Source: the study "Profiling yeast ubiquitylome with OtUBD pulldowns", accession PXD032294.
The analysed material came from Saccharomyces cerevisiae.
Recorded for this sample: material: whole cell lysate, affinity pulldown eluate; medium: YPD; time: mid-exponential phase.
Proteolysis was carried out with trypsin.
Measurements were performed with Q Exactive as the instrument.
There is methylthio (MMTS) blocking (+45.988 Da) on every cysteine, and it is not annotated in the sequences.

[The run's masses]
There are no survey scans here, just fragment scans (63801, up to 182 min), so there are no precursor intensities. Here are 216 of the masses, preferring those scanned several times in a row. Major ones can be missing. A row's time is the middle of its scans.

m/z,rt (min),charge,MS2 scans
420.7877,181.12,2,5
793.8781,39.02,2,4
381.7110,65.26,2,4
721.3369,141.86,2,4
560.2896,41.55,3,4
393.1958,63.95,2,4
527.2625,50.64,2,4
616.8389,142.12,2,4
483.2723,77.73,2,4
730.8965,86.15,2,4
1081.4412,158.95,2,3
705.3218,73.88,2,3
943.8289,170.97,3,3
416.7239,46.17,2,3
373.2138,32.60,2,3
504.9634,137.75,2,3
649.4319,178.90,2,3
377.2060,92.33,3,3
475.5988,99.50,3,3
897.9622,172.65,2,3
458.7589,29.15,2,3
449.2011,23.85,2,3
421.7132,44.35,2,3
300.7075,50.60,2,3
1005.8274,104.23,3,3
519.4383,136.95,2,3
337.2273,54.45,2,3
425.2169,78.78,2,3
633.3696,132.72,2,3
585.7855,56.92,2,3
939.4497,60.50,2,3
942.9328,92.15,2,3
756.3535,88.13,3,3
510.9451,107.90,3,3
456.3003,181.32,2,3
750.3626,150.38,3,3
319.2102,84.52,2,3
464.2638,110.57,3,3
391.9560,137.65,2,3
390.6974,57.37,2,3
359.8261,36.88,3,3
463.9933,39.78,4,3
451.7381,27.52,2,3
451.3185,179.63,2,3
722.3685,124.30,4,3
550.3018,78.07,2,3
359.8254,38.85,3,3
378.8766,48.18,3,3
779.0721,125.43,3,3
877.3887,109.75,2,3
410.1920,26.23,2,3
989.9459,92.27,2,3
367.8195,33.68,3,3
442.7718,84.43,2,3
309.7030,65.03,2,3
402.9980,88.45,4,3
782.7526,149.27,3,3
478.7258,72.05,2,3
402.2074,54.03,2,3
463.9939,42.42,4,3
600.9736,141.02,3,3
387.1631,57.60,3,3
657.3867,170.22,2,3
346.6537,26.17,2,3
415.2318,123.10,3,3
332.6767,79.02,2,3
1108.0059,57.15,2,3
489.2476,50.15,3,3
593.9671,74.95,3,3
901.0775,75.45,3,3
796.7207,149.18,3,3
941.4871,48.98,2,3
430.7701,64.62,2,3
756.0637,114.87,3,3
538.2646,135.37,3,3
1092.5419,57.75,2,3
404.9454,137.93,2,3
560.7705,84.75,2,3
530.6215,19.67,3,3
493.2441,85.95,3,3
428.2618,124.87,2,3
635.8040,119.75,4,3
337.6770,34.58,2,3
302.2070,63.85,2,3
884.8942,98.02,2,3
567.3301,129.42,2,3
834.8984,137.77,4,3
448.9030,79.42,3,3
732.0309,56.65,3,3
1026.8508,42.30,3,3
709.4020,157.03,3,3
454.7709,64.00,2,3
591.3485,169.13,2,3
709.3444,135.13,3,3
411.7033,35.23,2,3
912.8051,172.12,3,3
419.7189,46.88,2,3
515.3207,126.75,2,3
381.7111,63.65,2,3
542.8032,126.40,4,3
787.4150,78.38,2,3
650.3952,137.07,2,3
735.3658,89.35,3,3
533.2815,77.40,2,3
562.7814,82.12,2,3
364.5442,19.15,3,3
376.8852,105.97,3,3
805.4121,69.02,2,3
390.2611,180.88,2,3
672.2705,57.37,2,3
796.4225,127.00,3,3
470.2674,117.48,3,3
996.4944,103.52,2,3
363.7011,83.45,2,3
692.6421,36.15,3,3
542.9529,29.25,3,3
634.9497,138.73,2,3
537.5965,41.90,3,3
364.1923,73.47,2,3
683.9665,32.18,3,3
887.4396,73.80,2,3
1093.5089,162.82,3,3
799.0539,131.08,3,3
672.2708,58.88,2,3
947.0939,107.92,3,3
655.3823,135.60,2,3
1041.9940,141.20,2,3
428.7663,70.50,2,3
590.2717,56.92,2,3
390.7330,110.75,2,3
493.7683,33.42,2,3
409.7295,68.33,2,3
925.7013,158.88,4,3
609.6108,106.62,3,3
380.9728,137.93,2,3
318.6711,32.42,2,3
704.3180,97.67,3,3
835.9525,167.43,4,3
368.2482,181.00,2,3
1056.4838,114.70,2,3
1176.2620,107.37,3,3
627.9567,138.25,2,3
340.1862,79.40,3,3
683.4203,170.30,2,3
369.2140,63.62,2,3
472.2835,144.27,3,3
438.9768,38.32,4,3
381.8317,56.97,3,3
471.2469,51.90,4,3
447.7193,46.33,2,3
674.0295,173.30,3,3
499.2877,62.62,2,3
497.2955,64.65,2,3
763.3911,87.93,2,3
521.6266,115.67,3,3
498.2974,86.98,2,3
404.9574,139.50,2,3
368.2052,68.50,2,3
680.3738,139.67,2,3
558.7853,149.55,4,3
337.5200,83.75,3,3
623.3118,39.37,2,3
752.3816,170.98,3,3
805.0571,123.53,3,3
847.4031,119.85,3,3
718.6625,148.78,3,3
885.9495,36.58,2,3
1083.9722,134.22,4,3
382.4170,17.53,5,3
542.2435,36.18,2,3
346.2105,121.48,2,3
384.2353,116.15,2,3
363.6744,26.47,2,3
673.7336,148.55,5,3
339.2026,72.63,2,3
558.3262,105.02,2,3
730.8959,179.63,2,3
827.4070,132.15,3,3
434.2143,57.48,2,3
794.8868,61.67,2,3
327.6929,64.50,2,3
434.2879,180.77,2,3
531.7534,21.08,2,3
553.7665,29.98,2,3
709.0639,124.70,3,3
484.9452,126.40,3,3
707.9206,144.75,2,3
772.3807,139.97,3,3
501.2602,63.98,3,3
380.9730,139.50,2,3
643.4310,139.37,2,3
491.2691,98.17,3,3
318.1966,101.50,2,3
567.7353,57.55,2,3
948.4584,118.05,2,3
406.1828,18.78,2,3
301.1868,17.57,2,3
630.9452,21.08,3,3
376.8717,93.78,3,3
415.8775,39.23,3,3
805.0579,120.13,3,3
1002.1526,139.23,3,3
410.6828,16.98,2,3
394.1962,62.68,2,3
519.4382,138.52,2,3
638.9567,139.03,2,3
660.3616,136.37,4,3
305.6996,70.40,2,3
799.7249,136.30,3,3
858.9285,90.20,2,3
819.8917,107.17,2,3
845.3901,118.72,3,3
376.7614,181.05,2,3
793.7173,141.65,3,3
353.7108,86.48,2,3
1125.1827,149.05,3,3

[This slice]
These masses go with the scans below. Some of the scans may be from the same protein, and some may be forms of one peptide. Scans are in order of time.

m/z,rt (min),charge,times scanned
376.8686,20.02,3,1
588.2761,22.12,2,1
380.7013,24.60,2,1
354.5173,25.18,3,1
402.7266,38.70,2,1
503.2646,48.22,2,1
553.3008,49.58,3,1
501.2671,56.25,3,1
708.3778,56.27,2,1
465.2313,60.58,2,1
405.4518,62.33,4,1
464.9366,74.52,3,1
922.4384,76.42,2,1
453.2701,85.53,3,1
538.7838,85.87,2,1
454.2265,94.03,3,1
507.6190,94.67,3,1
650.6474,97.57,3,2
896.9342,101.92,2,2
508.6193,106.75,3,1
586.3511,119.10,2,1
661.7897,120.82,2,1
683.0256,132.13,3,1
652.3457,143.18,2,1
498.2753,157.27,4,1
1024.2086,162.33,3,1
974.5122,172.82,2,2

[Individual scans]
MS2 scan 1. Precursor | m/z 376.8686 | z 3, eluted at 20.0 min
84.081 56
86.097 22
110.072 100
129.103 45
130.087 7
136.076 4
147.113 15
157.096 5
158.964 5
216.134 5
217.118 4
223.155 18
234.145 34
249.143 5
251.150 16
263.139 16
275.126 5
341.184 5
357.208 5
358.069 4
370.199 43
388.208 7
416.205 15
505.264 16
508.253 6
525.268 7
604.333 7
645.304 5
Best hit: HIHHVGVDSK
Match probability: 99%
Alternative assignments: none
Protein: Serine/threonine-protein kinase STE20 (STE20, Q03497)
Peaks accounted for:
147.113,y(1) +K
234.145,y(2) +S
505.264,y(5) +GVD
604.333,y(6) +V
251.150,b(2) +HI
388.208,b(3) +H
525.268,b(4) +H
263.139,b(4)^2
341.184,b(6)^2 +VG
129.103,y(1)-H2O
130.087,y(1)-NH3
216.134,y(2)-H2O
217.118,y(2)-NH3
370.199,b(3)-H2O
223.155,a(2)
157.096,int VG
275.126,int HH
84.081,imm K-NH3
86.097,imm L/I
110.072,imm H

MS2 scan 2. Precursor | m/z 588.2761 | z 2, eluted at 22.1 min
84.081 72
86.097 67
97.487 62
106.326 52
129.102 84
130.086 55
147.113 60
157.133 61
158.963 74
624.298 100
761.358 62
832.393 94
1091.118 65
Best hit: GTNAAHEAGGYK
Match probability: 90%
Alternative assignments: none
Protein: Serine/threonine-protein kinase STE20 (STE20, Q03497)
Peaks accounted for:
147.113,y(1) +K
624.298,y(6)
761.358,y(7) +H
832.393,y(8) +A
129.102,y(1)-H2O
130.086,y(1)-NH3
84.081,imm K-NH3

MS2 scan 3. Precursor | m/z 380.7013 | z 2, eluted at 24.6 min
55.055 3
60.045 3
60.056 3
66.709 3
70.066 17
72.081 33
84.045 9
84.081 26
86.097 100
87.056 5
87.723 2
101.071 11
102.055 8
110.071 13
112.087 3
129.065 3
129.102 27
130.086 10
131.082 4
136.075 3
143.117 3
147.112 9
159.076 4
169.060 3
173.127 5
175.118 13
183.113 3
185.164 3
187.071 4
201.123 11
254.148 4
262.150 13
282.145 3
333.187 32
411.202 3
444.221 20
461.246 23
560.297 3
Best hit: EGLQASR
Match probability: 98%
Alternative assignments: none
Protein: Probable phospholipid-transporting ATPase DNF3 (DNF3, Q12674)
Peaks accounted for:
175.118,y(1) +R
262.150,y(2) +S
333.187,y(3) +A
461.246,y(4) +Q
187.071,b(2) +EG
444.221,y(4)-NH3
169.060,b(2)-H2O
282.145,b(3)-H2O
102.055,a(1)
159.076,a(2)
60.045,imm S
84.045,imm E-H2O
86.097,imm L/I
101.071,imm Q
112.087,imm R-NH3

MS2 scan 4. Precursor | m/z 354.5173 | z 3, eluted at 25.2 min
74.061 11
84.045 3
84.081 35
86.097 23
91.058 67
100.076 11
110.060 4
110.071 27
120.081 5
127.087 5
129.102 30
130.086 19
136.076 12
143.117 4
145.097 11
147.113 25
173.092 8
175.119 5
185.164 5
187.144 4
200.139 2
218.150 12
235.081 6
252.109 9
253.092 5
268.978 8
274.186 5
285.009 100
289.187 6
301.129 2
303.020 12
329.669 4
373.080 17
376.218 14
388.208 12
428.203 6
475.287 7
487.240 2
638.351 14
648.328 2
Best hit: ATNHYVSAAK
Match probability: 99%
Alternative assignments: none
Protein: Superkiller protein 3 (SKI3, P17883)
Peaks accounted for:
147.113,y(1) +K
74.061,y(1)^2
218.150,y(2) +A
289.187,y(3) +A
145.097,y(3)^2
376.218,y(4) +S
475.287,y(5) +V
638.351,y(6) +Y
388.208,y(7)^2 +H
173.092,b(2) +AT
129.102,y(1)-H2O
130.086,y(1)-NH3
200.139,y(2)-H2O
487.240,y(9)-NH3^2
84.081,imm K-NH3
110.071,imm H
136.076,imm Y

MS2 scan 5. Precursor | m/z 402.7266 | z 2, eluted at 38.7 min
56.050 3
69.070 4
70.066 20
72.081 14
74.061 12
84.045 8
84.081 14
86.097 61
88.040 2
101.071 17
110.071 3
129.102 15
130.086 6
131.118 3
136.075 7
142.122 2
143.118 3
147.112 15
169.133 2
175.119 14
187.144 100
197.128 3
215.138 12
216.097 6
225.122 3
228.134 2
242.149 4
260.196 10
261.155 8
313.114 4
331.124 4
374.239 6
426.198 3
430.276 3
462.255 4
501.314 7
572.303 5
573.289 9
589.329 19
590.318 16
Best hit: TIQSDIK
Match probability: 98%
Alternative assignments: none
Protein: t-SNARE VTI1 (VTI1, Q04338)
Peaks accounted for:
147.112,y(1) +K
260.196,y(2) +I
462.255,y(4) +SD
590.318,y(5) +Q
215.138,b(2) +TI
129.102,y(1)-H2O
130.086,y(1)-NH3
572.303,y(5)-H2O
573.289,y(5)-NH3
197.128,b(2)-H2O
74.061,a(1)
187.144,a(2)
216.097,int QS
242.149,int IQ
313.114,int QSD-H2O
331.124,int QSD
84.045,imm Q-NH3
84.081,imm K-NH3
86.097,imm L/I
88.040,imm D
101.071,imm Q

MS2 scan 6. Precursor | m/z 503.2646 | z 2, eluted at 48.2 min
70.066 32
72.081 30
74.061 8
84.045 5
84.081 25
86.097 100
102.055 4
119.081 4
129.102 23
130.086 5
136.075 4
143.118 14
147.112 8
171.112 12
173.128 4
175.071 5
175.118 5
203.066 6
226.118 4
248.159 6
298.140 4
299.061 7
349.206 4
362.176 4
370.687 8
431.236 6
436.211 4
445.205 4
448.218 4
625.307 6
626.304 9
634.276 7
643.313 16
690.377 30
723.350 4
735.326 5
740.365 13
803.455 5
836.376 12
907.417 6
Best hit: DSIGGNITTK
Match probability: 99%
Alternative assignments: none
Protein: Probable phospholipid-transporting ATPase DNF3 (DNF3, Q12674)
Peaks accounted for:
147.112,y(1) +K
248.159,y(2) +T
349.206,y(3) +T
690.377,y(7)
803.455,y(8) +I
203.066,b(2) +DS
129.102,y(1)-H2O
130.086,y(1)-NH3
298.140,b(3)-H2O
740.365,b(8)-H2O
175.071,a(2)
74.061,imm T
84.081,imm K-NH3
86.097,imm L/I
Another precursor seems to contribute: VATTGEWDK (2+, m/z 503.75): b(2) 171.112, y(3) 448.218, y(5) 634.276, y(6) 735.326, y(7) 836.376, y(8) 907.417

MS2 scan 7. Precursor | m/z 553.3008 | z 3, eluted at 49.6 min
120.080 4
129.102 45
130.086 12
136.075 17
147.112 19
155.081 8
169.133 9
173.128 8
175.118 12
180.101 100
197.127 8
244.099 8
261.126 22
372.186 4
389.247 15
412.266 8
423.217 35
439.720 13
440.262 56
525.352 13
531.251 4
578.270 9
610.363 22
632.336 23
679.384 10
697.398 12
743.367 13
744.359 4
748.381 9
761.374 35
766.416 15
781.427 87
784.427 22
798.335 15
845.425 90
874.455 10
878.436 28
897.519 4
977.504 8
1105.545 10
Best hit: RSPVIGSSLENEK(+114.04)K
Match probability: 90%
Alternative assignments: none
Protein: Purine-cytosine permease FCY2 (FCY2, P17064)
Peaks accounted for:
147.112,y(1) +K
389.247,y(2) +K(+114.04)
632.336,y(4) +NE
761.374,y(5) +E
874.455,y(6) +L
1105.545,y(9) +GSS
440.262,b(4)
610.363,b(6) +IG
697.398,b(7) +S
784.427,b(8) +S
897.519,b(9) +L
129.102,y(1)-H2O
130.086,y(1)-NH3
743.367,y(5)-H2O
744.359,y(5)-NH3
372.186,y(5)-H2O^2
679.384,b(7)-H2O
766.416,b(8)-H2O
412.266,a(4)

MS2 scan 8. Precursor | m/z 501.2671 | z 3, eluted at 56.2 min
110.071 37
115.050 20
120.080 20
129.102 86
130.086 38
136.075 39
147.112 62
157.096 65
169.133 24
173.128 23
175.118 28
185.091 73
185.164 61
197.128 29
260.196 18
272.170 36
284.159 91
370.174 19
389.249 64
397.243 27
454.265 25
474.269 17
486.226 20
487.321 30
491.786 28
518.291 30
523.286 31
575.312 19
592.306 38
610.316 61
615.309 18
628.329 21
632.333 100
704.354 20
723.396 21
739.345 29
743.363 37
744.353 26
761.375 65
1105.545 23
Compared with scan 7, this peptide measures about 156.10 Da lighter. The peaks in common include scan 7's y(1), y(2), y(4), y(5) and y(9). Moved by the same mass: scan 7's b(4) to 284.159 (b(3) here), b(6) to 454.265 (b(5) here), b(8) to 628.329 (b(7) here).
Best hit: SPVIGSSLENEK(+114.04)K
Match probability: 90%
Alternative assignments: none
Protein: Purine-cytosine permease FCY2 (FCY2, P17064)
Peaks accounted for:
147.112,y(1) +K
389.249,y(2) +K(+114.04)
518.291,y(3) +E
632.333,y(4) +N
761.375,y(5) +E
1105.545,y(9)
185.091,b(2) +SP
284.159,b(3) +V
397.243,b(4) +I
454.265,b(5) +G
628.329,b(7) +SS
129.102,y(1)-H2O
130.086,y(1)-NH3
615.309,y(4)-NH3
743.363,y(5)-H2O
744.353,y(5)-NH3
523.286,b(6)-H2O
610.316,b(7)-H2O
723.396,b(8)-H2O
157.096,a(2)
169.133,int PV-CO
197.128,int PV
486.226,int NEK(+114.04)

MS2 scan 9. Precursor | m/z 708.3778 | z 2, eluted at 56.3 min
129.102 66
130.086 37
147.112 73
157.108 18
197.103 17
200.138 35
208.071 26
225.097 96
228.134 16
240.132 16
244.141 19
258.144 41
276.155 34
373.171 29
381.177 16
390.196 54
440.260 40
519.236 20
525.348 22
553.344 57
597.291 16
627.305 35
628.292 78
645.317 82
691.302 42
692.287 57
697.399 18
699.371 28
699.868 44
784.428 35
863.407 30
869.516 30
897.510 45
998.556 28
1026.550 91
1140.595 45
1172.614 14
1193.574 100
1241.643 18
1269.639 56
Relative to scan 7, this peptide measures about 242.14 Da lighter. Shared peaks include that scan's b(4), b(7), b(8), b(9) and y(1). Moved by the same mass: scan 7's y(4) to 390.196 (y(3) here), y(5) to 519.236 (y(4) here), y(9) to 863.407 (y(8) here).
Best hit: RSPVIGSSLENEK
Match probability: 99%
Alternative assignments: none
Protein: Purine-cytosine permease FCY2 (FCY2, P17064)
Peaks accounted for:
147.112,y(1) +K
276.155,y(2) +E
390.196,y(3) +N
519.236,y(4) +E
863.407,y(8)
1172.614,y(11) +PVI
244.141,b(2) +RS
440.260,b(4) +PV
553.344,b(5) +I
697.399,b(7) +GS
784.428,b(8) +S
897.510,b(9) +L
1026.550,b(10) +E
1140.595,b(11) +N
1269.639,b(12) +E
129.102,y(1)-H2O
130.086,y(1)-NH3
258.144,y(2)-H2O
373.171,y(3)-NH3
1241.643,y(12)-H2O
525.348,a(5)
869.516,a(9)
998.556,a(10)
699.371,parent-H2O^2
699.868,parent-NH3^2

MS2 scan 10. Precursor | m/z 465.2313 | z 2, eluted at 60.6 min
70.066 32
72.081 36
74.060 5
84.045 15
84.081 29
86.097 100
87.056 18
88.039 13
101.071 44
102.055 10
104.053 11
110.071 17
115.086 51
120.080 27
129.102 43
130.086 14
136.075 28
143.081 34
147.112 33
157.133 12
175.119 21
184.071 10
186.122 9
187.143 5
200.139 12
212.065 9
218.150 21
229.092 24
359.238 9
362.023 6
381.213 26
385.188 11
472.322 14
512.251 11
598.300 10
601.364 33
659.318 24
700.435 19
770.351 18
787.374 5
Best hit: AAQFMYAK
Match probability: 99%
Alternative assignments: none
Protein: Superkiller protein 3 (SKI3, P17883)
Peaks accounted for:
147.112,y(1) +K
218.150,y(2) +A
381.213,y(3) +Y
512.251,y(4) +M
659.318,y(5) +F
787.374,y(6) +Q
143.081,b(2) +AA
129.102,y(1)-H2O
130.086,y(1)-NH3
200.139,y(2)-H2O
770.351,y(6)-NH3
115.086,a(2)
84.045,imm Q-NH3
84.081,imm K-NH3
101.071,imm Q
104.053,imm M
120.080,imm F
136.075,imm Y

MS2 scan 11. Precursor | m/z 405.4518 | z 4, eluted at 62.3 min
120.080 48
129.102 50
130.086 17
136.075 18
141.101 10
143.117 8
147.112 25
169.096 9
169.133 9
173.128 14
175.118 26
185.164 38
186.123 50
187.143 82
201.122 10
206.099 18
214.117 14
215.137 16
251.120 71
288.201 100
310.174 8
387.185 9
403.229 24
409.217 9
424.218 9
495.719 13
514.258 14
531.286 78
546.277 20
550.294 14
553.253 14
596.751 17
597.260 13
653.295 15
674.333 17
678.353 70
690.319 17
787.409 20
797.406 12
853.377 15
Best hit: VITLSDHYHENYK
Match probability: 99%
Alternative assignments: none
Protein: Iron transport multicopper oxidase FET5 (FET5, P43561)
Peaks accounted for:
147.112,y(1) +K
310.174,y(2) +Y
424.218,y(3) +N
553.253,y(4) +E
690.319,y(5) +H
853.377,y(6) +Y
495.719,y(7)^2 +H
596.751,y(9)^2 +SD
653.295,y(10)^2 +L
129.102,y(1)-H2O
130.086,y(1)-NH3
185.164,a(2)
136.075,imm Y

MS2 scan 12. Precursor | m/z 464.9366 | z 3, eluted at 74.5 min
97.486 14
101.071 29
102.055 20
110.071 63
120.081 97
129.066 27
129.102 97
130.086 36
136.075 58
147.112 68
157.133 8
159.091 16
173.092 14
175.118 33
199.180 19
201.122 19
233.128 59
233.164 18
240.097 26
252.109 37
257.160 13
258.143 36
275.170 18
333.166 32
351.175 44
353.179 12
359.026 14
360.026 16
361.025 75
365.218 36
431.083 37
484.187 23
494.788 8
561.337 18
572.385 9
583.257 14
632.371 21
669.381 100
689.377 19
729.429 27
Best hit: QQLLSNHAILQK
Match probability: 90%
Alternative assignments: none
Protein: t-SNARE VTI1 (VTI1, Q04338)
Peaks accounted for:
147.112,y(1) +K
275.170,y(2) +Q
572.385,y(5) +AIL
129.102,y(1)-H2O
130.086,y(1)-NH3
257.160,y(2)-H2O
258.143,y(2)-NH3
240.097,b(2)-NH3
353.179,b(3)-NH3
101.071,a(1)
110.071,imm H

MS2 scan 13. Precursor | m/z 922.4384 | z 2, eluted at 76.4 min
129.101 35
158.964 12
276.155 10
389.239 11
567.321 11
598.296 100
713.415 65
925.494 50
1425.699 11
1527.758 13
Best hit: TTSEGQNSNPDPLNIEK
Match probability: 90%
Alternative assignments: none
Protein: Mitochondrial MYO2 receptor-related protein 1 (MMR1, Q06324)
Peaks accounted for:
276.155,y(2) +EK
389.239,y(3) +I
713.415,y(6) +PLN
925.494,y(8) +PD
1425.699,y(13)
129.101,y(1)-H2O

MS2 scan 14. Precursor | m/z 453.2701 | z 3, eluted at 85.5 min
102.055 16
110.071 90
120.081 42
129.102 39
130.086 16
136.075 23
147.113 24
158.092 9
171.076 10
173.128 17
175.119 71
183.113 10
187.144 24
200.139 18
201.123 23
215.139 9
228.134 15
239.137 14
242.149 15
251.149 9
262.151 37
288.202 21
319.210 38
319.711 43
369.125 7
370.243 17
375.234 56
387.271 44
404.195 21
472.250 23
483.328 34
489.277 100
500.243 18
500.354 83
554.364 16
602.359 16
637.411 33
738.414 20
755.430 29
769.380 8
Best hit: KLQIASNLNISR with an M+1 precursor
Match probability: 99%
Alternative assignments: none
Protein: G1/S-specific cyclin CLN2 (CLN2, P20438)
Peaks accounted for:
175.119,y(1) +R
262.151,y(2) +S
375.234,y(3) +I
489.277,y(4) +N
602.359,y(5) +L
370.243,b(3) +KLQ
483.328,b(4) +I
554.364,b(5) +A
158.092,y(1)-NH3
472.250,y(4)-NH3
738.414,b(7)-NH3

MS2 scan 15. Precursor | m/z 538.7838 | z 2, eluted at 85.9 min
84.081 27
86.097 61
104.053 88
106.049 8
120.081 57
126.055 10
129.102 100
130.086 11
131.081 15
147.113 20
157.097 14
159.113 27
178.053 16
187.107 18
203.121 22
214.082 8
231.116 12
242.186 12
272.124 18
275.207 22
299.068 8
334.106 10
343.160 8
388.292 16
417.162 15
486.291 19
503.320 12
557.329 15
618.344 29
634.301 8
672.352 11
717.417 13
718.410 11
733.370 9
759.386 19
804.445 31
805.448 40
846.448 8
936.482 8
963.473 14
Best hit: LGFSDAPIEK
Match probability: 99%
Alternative assignments: none
Protein: Probable phospholipid-transporting ATPase DNF3 (DNF3, Q12674)
Peaks accounted for:
147.113,y(1) +K
486.291,y(4) +PIE
557.329,y(5) +A
672.352,y(6) +D
759.386,y(7) +S
963.473,y(9) +GF
129.102,y(1)-H2O
130.086,y(1)-NH3
84.081,imm K-NH3
86.097,imm L/I
120.081,imm F

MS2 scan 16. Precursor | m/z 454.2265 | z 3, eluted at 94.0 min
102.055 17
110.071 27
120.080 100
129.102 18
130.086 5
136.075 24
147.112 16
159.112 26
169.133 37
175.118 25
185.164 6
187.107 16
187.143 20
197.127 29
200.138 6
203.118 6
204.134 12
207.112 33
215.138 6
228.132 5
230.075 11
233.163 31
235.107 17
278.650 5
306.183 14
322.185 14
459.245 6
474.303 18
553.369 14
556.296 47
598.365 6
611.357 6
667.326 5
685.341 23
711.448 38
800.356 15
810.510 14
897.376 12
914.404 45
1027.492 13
Best hit: VSFINDEPHFR
Match probability: 99%
Alternative assignments: none
Protein: Transaldolase NQM1 (NQM1, P53228)
Peaks accounted for:
175.118,y(1) +R
322.185,y(2) +F
459.245,y(3) +H
556.296,y(4) +P
278.650,y(4)^2
685.341,y(5) +E
800.356,y(6) +D
914.404,y(7) +N
1027.492,y(8) +I
187.107,b(2) +VS
667.326,y(5)-H2O
897.376,y(7)-NH3
159.112,a(2)
306.183,a(3)
200.138,int IN-CO
207.112,int SF-CO
228.132,int IN
230.075,int ND
235.107,int SF
102.055,imm E
110.071,imm H
120.080,imm F

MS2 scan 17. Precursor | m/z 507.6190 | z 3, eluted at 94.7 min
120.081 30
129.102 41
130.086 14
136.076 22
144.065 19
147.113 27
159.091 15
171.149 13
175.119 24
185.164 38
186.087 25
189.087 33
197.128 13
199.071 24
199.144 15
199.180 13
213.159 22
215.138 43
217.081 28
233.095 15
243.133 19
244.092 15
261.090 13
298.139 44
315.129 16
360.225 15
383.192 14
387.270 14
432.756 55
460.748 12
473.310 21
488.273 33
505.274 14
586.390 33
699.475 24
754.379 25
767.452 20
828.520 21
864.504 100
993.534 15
Best hit: DTVVLEPSGHVVLR
Match probability: 90%
Alternative assignments: none
Protein: Iron transport multicopper oxidase FET5 (FET5, P43561)
Peaks accounted for:
175.119,y(1) +R
387.270,y(3) +VL
767.452,y(7)
864.504,y(8) +P
432.756,y(8)^2
217.081,b(2) +DT
488.273,y(9)-H2O^2
199.071,b(2)-H2O
298.139,b(3)-H2O
189.087,a(2)

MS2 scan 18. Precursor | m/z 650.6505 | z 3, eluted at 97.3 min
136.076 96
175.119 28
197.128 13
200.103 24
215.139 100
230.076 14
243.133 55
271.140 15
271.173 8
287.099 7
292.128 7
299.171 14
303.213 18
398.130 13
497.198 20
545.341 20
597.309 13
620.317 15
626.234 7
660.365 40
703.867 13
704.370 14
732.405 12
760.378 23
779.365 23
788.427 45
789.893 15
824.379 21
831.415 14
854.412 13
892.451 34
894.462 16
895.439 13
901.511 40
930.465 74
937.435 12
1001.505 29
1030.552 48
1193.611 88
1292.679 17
Best hit: LEEGN(+0.98)NVYEIQDLEKR
Match probability: 85%
Alternative assignments: LEEGNN(+0.98)VYEIQDLEKR, probability 15%
These differ only in where the modification sits.
Protein: Purine-cytosine permease FCY2 (FCY2, P17064)
Peaks accounted for, taking the likeliest candidate:
175.119,y(1) +R
303.213,y(2) +K
545.341,y(4) +LE
660.365,y(5) +D
788.427,y(6) +Q
901.511,y(7) +I
1030.552,y(8) +E
1193.611,y(9) +Y
597.309,y(9)^2
1292.679,y(10) +V
703.867,y(11)^2 +N
789.893,y(13)^2 +GN(+0.98)
854.412,y(14)^2 +E
243.133,b(2) +LE
215.139,a(2)
230.076,int N(+0.98)N
287.099,int GN(+0.98)N
136.076,imm Y
704.370,y(11)^2 M+1

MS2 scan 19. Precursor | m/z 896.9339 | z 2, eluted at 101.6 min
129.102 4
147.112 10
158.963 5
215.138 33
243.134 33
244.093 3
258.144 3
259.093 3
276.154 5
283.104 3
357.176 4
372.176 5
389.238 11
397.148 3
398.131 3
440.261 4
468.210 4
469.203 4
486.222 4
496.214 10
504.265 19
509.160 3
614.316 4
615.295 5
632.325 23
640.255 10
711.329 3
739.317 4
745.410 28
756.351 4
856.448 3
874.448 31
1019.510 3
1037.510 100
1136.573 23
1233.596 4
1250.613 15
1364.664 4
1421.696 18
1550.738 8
Best hit: LEEGNNVYEIQDLEK
Match probability: 99%
Alternative assignments: none
Protein: Purine-cytosine permease FCY2 (FCY2, P17064)
Peaks accounted for:
147.112,y(1) +K
276.154,y(2) +E
389.238,y(3) +L
504.265,y(4) +D
632.325,y(5) +Q
745.410,y(6) +I
874.448,y(7) +E
1037.510,y(8) +Y
1136.573,y(9) +V
1250.613,y(10) +N
1364.664,y(11) +N
1421.696,y(12) +G
1550.738,y(13) +E
243.134,b(2) +LE
372.176,b(3) +E
756.351,b(7)
129.102,y(1)-H2O
258.144,y(2)-H2O
614.316,y(5)-H2O
615.295,y(5)-NH3
856.448,y(7)-H2O
1019.510,y(8)-H2O
1233.596,y(10)-NH3
640.255,b(6)-NH3
739.317,b(7)-NH3
215.138,a(2)
244.093,int QD
259.093,int EE
357.176,int IQD
486.222,int EIQD

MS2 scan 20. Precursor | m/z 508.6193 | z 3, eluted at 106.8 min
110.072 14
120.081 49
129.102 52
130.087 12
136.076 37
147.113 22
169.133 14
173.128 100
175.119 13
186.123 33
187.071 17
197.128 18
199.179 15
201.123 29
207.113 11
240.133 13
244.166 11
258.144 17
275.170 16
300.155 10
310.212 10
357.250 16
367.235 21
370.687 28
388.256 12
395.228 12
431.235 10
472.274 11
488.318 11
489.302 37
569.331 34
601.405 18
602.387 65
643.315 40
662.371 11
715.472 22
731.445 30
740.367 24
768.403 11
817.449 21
Best hit: TVTSFEKPVFQLK
Match probability: 85%
Alternative assignments: none
Protein: Nucleoporin NUP159 (NUP159, P40477)
Peaks accounted for:
147.113,y(1) +K
388.256,y(3) +QL
731.445,y(6) +PVF
662.371,y(11)^2
201.123,b(2) +TV
129.102,y(1)-H2O
130.087,y(1)-NH3
173.128,a(2)
120.081,imm F
Another precursor seems to contribute: EGLILTLQK (2+, m/z 507.81): b(2) 187.071, y(2) 275.170, b(3) 300.155, y(4) 489.302, y(5) 602.387, y(6) 715.472

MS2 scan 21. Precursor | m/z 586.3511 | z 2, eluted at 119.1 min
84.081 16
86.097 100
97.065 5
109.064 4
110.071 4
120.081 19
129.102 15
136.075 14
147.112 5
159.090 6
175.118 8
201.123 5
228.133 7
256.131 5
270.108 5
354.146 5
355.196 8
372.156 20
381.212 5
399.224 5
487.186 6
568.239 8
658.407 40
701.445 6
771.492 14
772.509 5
Best hit: no reliable match

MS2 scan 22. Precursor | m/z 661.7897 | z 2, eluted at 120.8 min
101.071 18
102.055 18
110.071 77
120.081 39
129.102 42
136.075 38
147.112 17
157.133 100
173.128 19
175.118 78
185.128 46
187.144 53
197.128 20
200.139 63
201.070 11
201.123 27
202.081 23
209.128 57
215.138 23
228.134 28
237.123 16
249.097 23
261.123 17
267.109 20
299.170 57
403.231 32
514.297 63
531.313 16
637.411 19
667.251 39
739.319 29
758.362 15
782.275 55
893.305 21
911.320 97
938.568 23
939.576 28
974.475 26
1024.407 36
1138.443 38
Best hit: ALNIEDCDLDR
Match probability: 99%
Alternative assignments: none
Protein: Iron transport multicopper oxidase FET5 (FET5, P43561)
Peaks accounted for:
175.118,y(1) +R
403.231,y(3) +LD
667.251,y(5) +CD
782.275,y(6) +D
911.320,y(7) +E
1024.407,y(8) +I
1138.443,y(9) +N
185.128,b(2) +AL
299.170,b(3) +N
893.305,y(7)-H2O
157.133,a(2)
200.139,int LN-CO
228.134,int LN
102.055,imm E

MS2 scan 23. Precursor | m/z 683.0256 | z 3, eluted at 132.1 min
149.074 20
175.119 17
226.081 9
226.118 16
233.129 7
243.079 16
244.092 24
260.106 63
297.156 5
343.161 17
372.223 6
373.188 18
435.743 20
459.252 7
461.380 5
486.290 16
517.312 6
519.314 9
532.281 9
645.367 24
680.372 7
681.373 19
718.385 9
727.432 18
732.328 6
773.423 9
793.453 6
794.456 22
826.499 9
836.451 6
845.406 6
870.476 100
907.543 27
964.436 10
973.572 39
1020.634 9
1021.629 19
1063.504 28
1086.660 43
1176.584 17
Best hit: KLGANYAPCVLPQLQAASR with an M+1 precursor
Match probability: 90%
Alternative assignments: none
Protein: Branched-chain-amino-acid aminotransferase, cytosolic (BAT2, P47176)
Peaks accounted for:
175.119,y(1) +R
532.281,y(5)
645.367,y(6) +L
773.423,y(7) +Q
870.476,y(8) +P
435.743,y(8)^2
718.385,b(7)
964.436,b(9) +PC
1063.504,b(10) +V
1176.584,b(11) +L

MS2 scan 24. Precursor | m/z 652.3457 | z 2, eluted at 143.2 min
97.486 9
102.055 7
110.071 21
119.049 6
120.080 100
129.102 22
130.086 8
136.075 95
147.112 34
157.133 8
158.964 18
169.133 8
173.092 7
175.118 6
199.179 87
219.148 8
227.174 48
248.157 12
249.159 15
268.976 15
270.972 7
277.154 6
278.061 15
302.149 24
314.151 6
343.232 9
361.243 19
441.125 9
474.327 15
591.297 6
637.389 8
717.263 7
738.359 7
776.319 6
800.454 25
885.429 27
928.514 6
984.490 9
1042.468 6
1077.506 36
Best hit: ILCQYYLLTK
Match probability: 99%
Alternative assignments: none
Protein: Superkiller protein 3 (SKI3, P17883)
Peaks accounted for:
147.112,y(1) +K
248.157,y(2) +T
361.243,y(3) +L
474.327,y(4) +L
637.389,y(5) +Y
800.454,y(6) +Y
928.514,y(7) +Q
1077.506,y(8) +C
227.174,b(2) +IL
129.102,y(1)-H2O
130.086,y(1)-NH3
343.232,y(3)-H2O
199.179,a(2)
249.159,int YL-CO
277.154,int YL
278.061,int CQ
441.125,int CQY
136.075,imm Y

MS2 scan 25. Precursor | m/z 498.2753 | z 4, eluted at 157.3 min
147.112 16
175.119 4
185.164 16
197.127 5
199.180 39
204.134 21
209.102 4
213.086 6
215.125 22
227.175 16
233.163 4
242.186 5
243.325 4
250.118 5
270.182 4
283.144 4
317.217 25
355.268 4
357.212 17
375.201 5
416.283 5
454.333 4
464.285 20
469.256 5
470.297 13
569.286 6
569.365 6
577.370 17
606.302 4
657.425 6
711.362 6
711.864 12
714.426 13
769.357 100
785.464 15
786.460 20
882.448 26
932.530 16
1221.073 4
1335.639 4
Best hit: VLKLDPDNYFAHIFLGK
Match probability: 99%
Alternative assignments: none
Protein: Superkiller protein 3 (SKI3, P17883)
Peaks accounted for:
147.112,y(1) +K
204.134,y(2) +G
317.217,y(3) +L
464.285,y(4) +F
577.370,y(5) +I
714.426,y(6) +H
785.464,y(7) +A
932.530,y(8) +F
711.362,y(12)^2
454.333,b(4)
569.365,b(5) +D
185.164,a(2)
355.268,int LKL
357.212,int KLD
469.256,int FAHI
470.297,int LKLD

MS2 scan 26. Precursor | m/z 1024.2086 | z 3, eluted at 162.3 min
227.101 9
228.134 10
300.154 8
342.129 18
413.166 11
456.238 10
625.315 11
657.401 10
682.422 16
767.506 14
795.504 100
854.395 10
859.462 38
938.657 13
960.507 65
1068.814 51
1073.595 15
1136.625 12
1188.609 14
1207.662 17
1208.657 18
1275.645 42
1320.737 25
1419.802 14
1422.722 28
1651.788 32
Best hit: IREIGLLPEDALVNDFSDITSDQLLQR
Match probability: 99%
Alternative assignments: none
Protein: Structural maintenance of chromosomes protein 3 (SMC3, P47037)
Peaks accounted for:
657.401,y(5)
859.462,y(7) +SD
960.507,y(8) +T
1073.595,y(9) +I
1188.609,y(10) +D
1275.645,y(11) +S
1422.722,y(12) +F
1651.788,y(14) +ND
682.422,b(6)
795.504,b(7) +L
1136.625,b(10) +PED
1207.662,b(11) +A
1320.737,b(12) +L
1419.802,b(13) +V
767.506,a(7)
227.101,int PE
300.154,int EIG
342.129,int PED
413.166,int PEDA
625.315,int PEDALV
1208.657,b(11) M+1

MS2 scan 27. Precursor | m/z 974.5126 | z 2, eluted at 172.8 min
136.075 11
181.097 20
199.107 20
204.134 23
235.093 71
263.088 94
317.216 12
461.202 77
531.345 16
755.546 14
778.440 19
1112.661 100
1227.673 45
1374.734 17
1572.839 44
Best hit: ICLPTFDPEELITLIGK
Match probability: 99%
Alternative assignments: none
Protein: Branched-chain-amino-acid aminotransferase, cytosolic (BAT2, P47176)
Peaks accounted for:
204.134,y(2) +GK
317.216,y(3) +I
531.345,y(5) +TL
1112.661,y(10)
1227.673,y(11) +D
1374.734,y(12) +F
1572.839,y(14) +PT
263.088,b(2) +IC
235.093,a(2)
181.097,int PT-H2O
199.107,int PT
461.202,int PTFD

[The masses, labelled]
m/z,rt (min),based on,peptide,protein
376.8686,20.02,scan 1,HIHHVGVDSK,STE20
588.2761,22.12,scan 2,GTNAAHEAGGYK,STE20
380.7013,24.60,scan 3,EGLQASR,DNF3
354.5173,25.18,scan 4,ATNHYVSAAK,SKI3
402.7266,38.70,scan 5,TIQSDIK,VTI1
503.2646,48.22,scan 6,DSIGGNITTK,DNF3
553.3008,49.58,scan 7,RSPVIGSSLENEK(+114.04)K,FCY2
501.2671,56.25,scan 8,SPVIGSSLENEK(+114.04)K,FCY2
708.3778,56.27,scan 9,RSPVIGSSLENEK,FCY2
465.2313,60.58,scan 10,AAQFMYAK,SKI3
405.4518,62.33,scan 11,VITLSDHYHENYK,FET5
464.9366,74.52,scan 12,QQLLSNHAILQK,VTI1
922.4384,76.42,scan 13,TTSEGQNSNPDPLNIEK,MMR1
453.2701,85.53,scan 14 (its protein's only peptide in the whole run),KLQIASNLNISR with an M+1 precursor,CLN2 (rests on one peptide)
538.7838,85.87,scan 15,LGFSDAPIEK,DNF3
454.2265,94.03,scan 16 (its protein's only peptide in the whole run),VSFINDEPHFR,NQM1 (rests on one peptide)
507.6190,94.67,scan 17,DTVVLEPSGHVVLR,FET5
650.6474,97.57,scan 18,LEEGN(+0.98)NVYEIQDLEKR (site uncertain),FCY2
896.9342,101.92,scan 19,LEEGNNVYEIQDLEK,FCY2
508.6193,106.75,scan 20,TVTSFEKPVFQLK,NUP159
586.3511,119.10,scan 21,unknown,-
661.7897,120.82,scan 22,ALNIEDCDLDR,FET5
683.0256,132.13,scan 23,KLGANYAPCVLPQLQAASR with an M+1 precursor,BAT2
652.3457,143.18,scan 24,ILCQYYLLTK,SKI3
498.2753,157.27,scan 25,VLKLDPDNYFAHIFLGK,SKI3
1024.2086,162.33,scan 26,IREIGLLPEDALVNDFSDITSDQLLQR,SMC3
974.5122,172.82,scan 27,ICLPTFDPEELITLIGK,BAT2

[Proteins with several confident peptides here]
- Scans 1 and 2: 2 peptides of Serine/threonine-protein kinase STE20 (STE20, Q03497). These scans cover residues 56-67 and 345-354 of its 939 residues.
- Scans 3, 6 and 15: 3 peptides of Probable phospholipid-transporting ATPase DNF3 (DNF3, Q12674). These scans cover residues 637-646, 1250-1256 and 1618-1627 of its 1656 residues.
- Scans 4, 10, 24 and 25: 4 peptides of Superkiller protein 3 (SKI3, P17883). These scans cover residues 30-46, 66-75, 430-439 and 1089-1096 of its 1432 residues.
- Scans 5 and 12: 2 peptides of t-SNARE VTI1 (VTI1, Q04338). These scans cover residues 82-88 and 118-129 of its 217 residues.
- Scans 7, 8, 9, 18 and 19: 5 peptides of Purine-cytosine permease FCY2 (FCY2, P17064). These scans cover residues 2-30 of its 533 residues.
- Scans 11, 17 and 22: 3 peptides of Iron transport multicopper oxidase FET5 (FET5, P43561). These scans cover residues 159-171, 311-321 and 471-484 of its 622 residues.
- Scans 23 and 27: 2 peptides of Branched-chain-amino-acid aminotransferase, cytosolic (BAT2, P47176). These scans cover residues 108-124 and 202-220 of its 376 residues.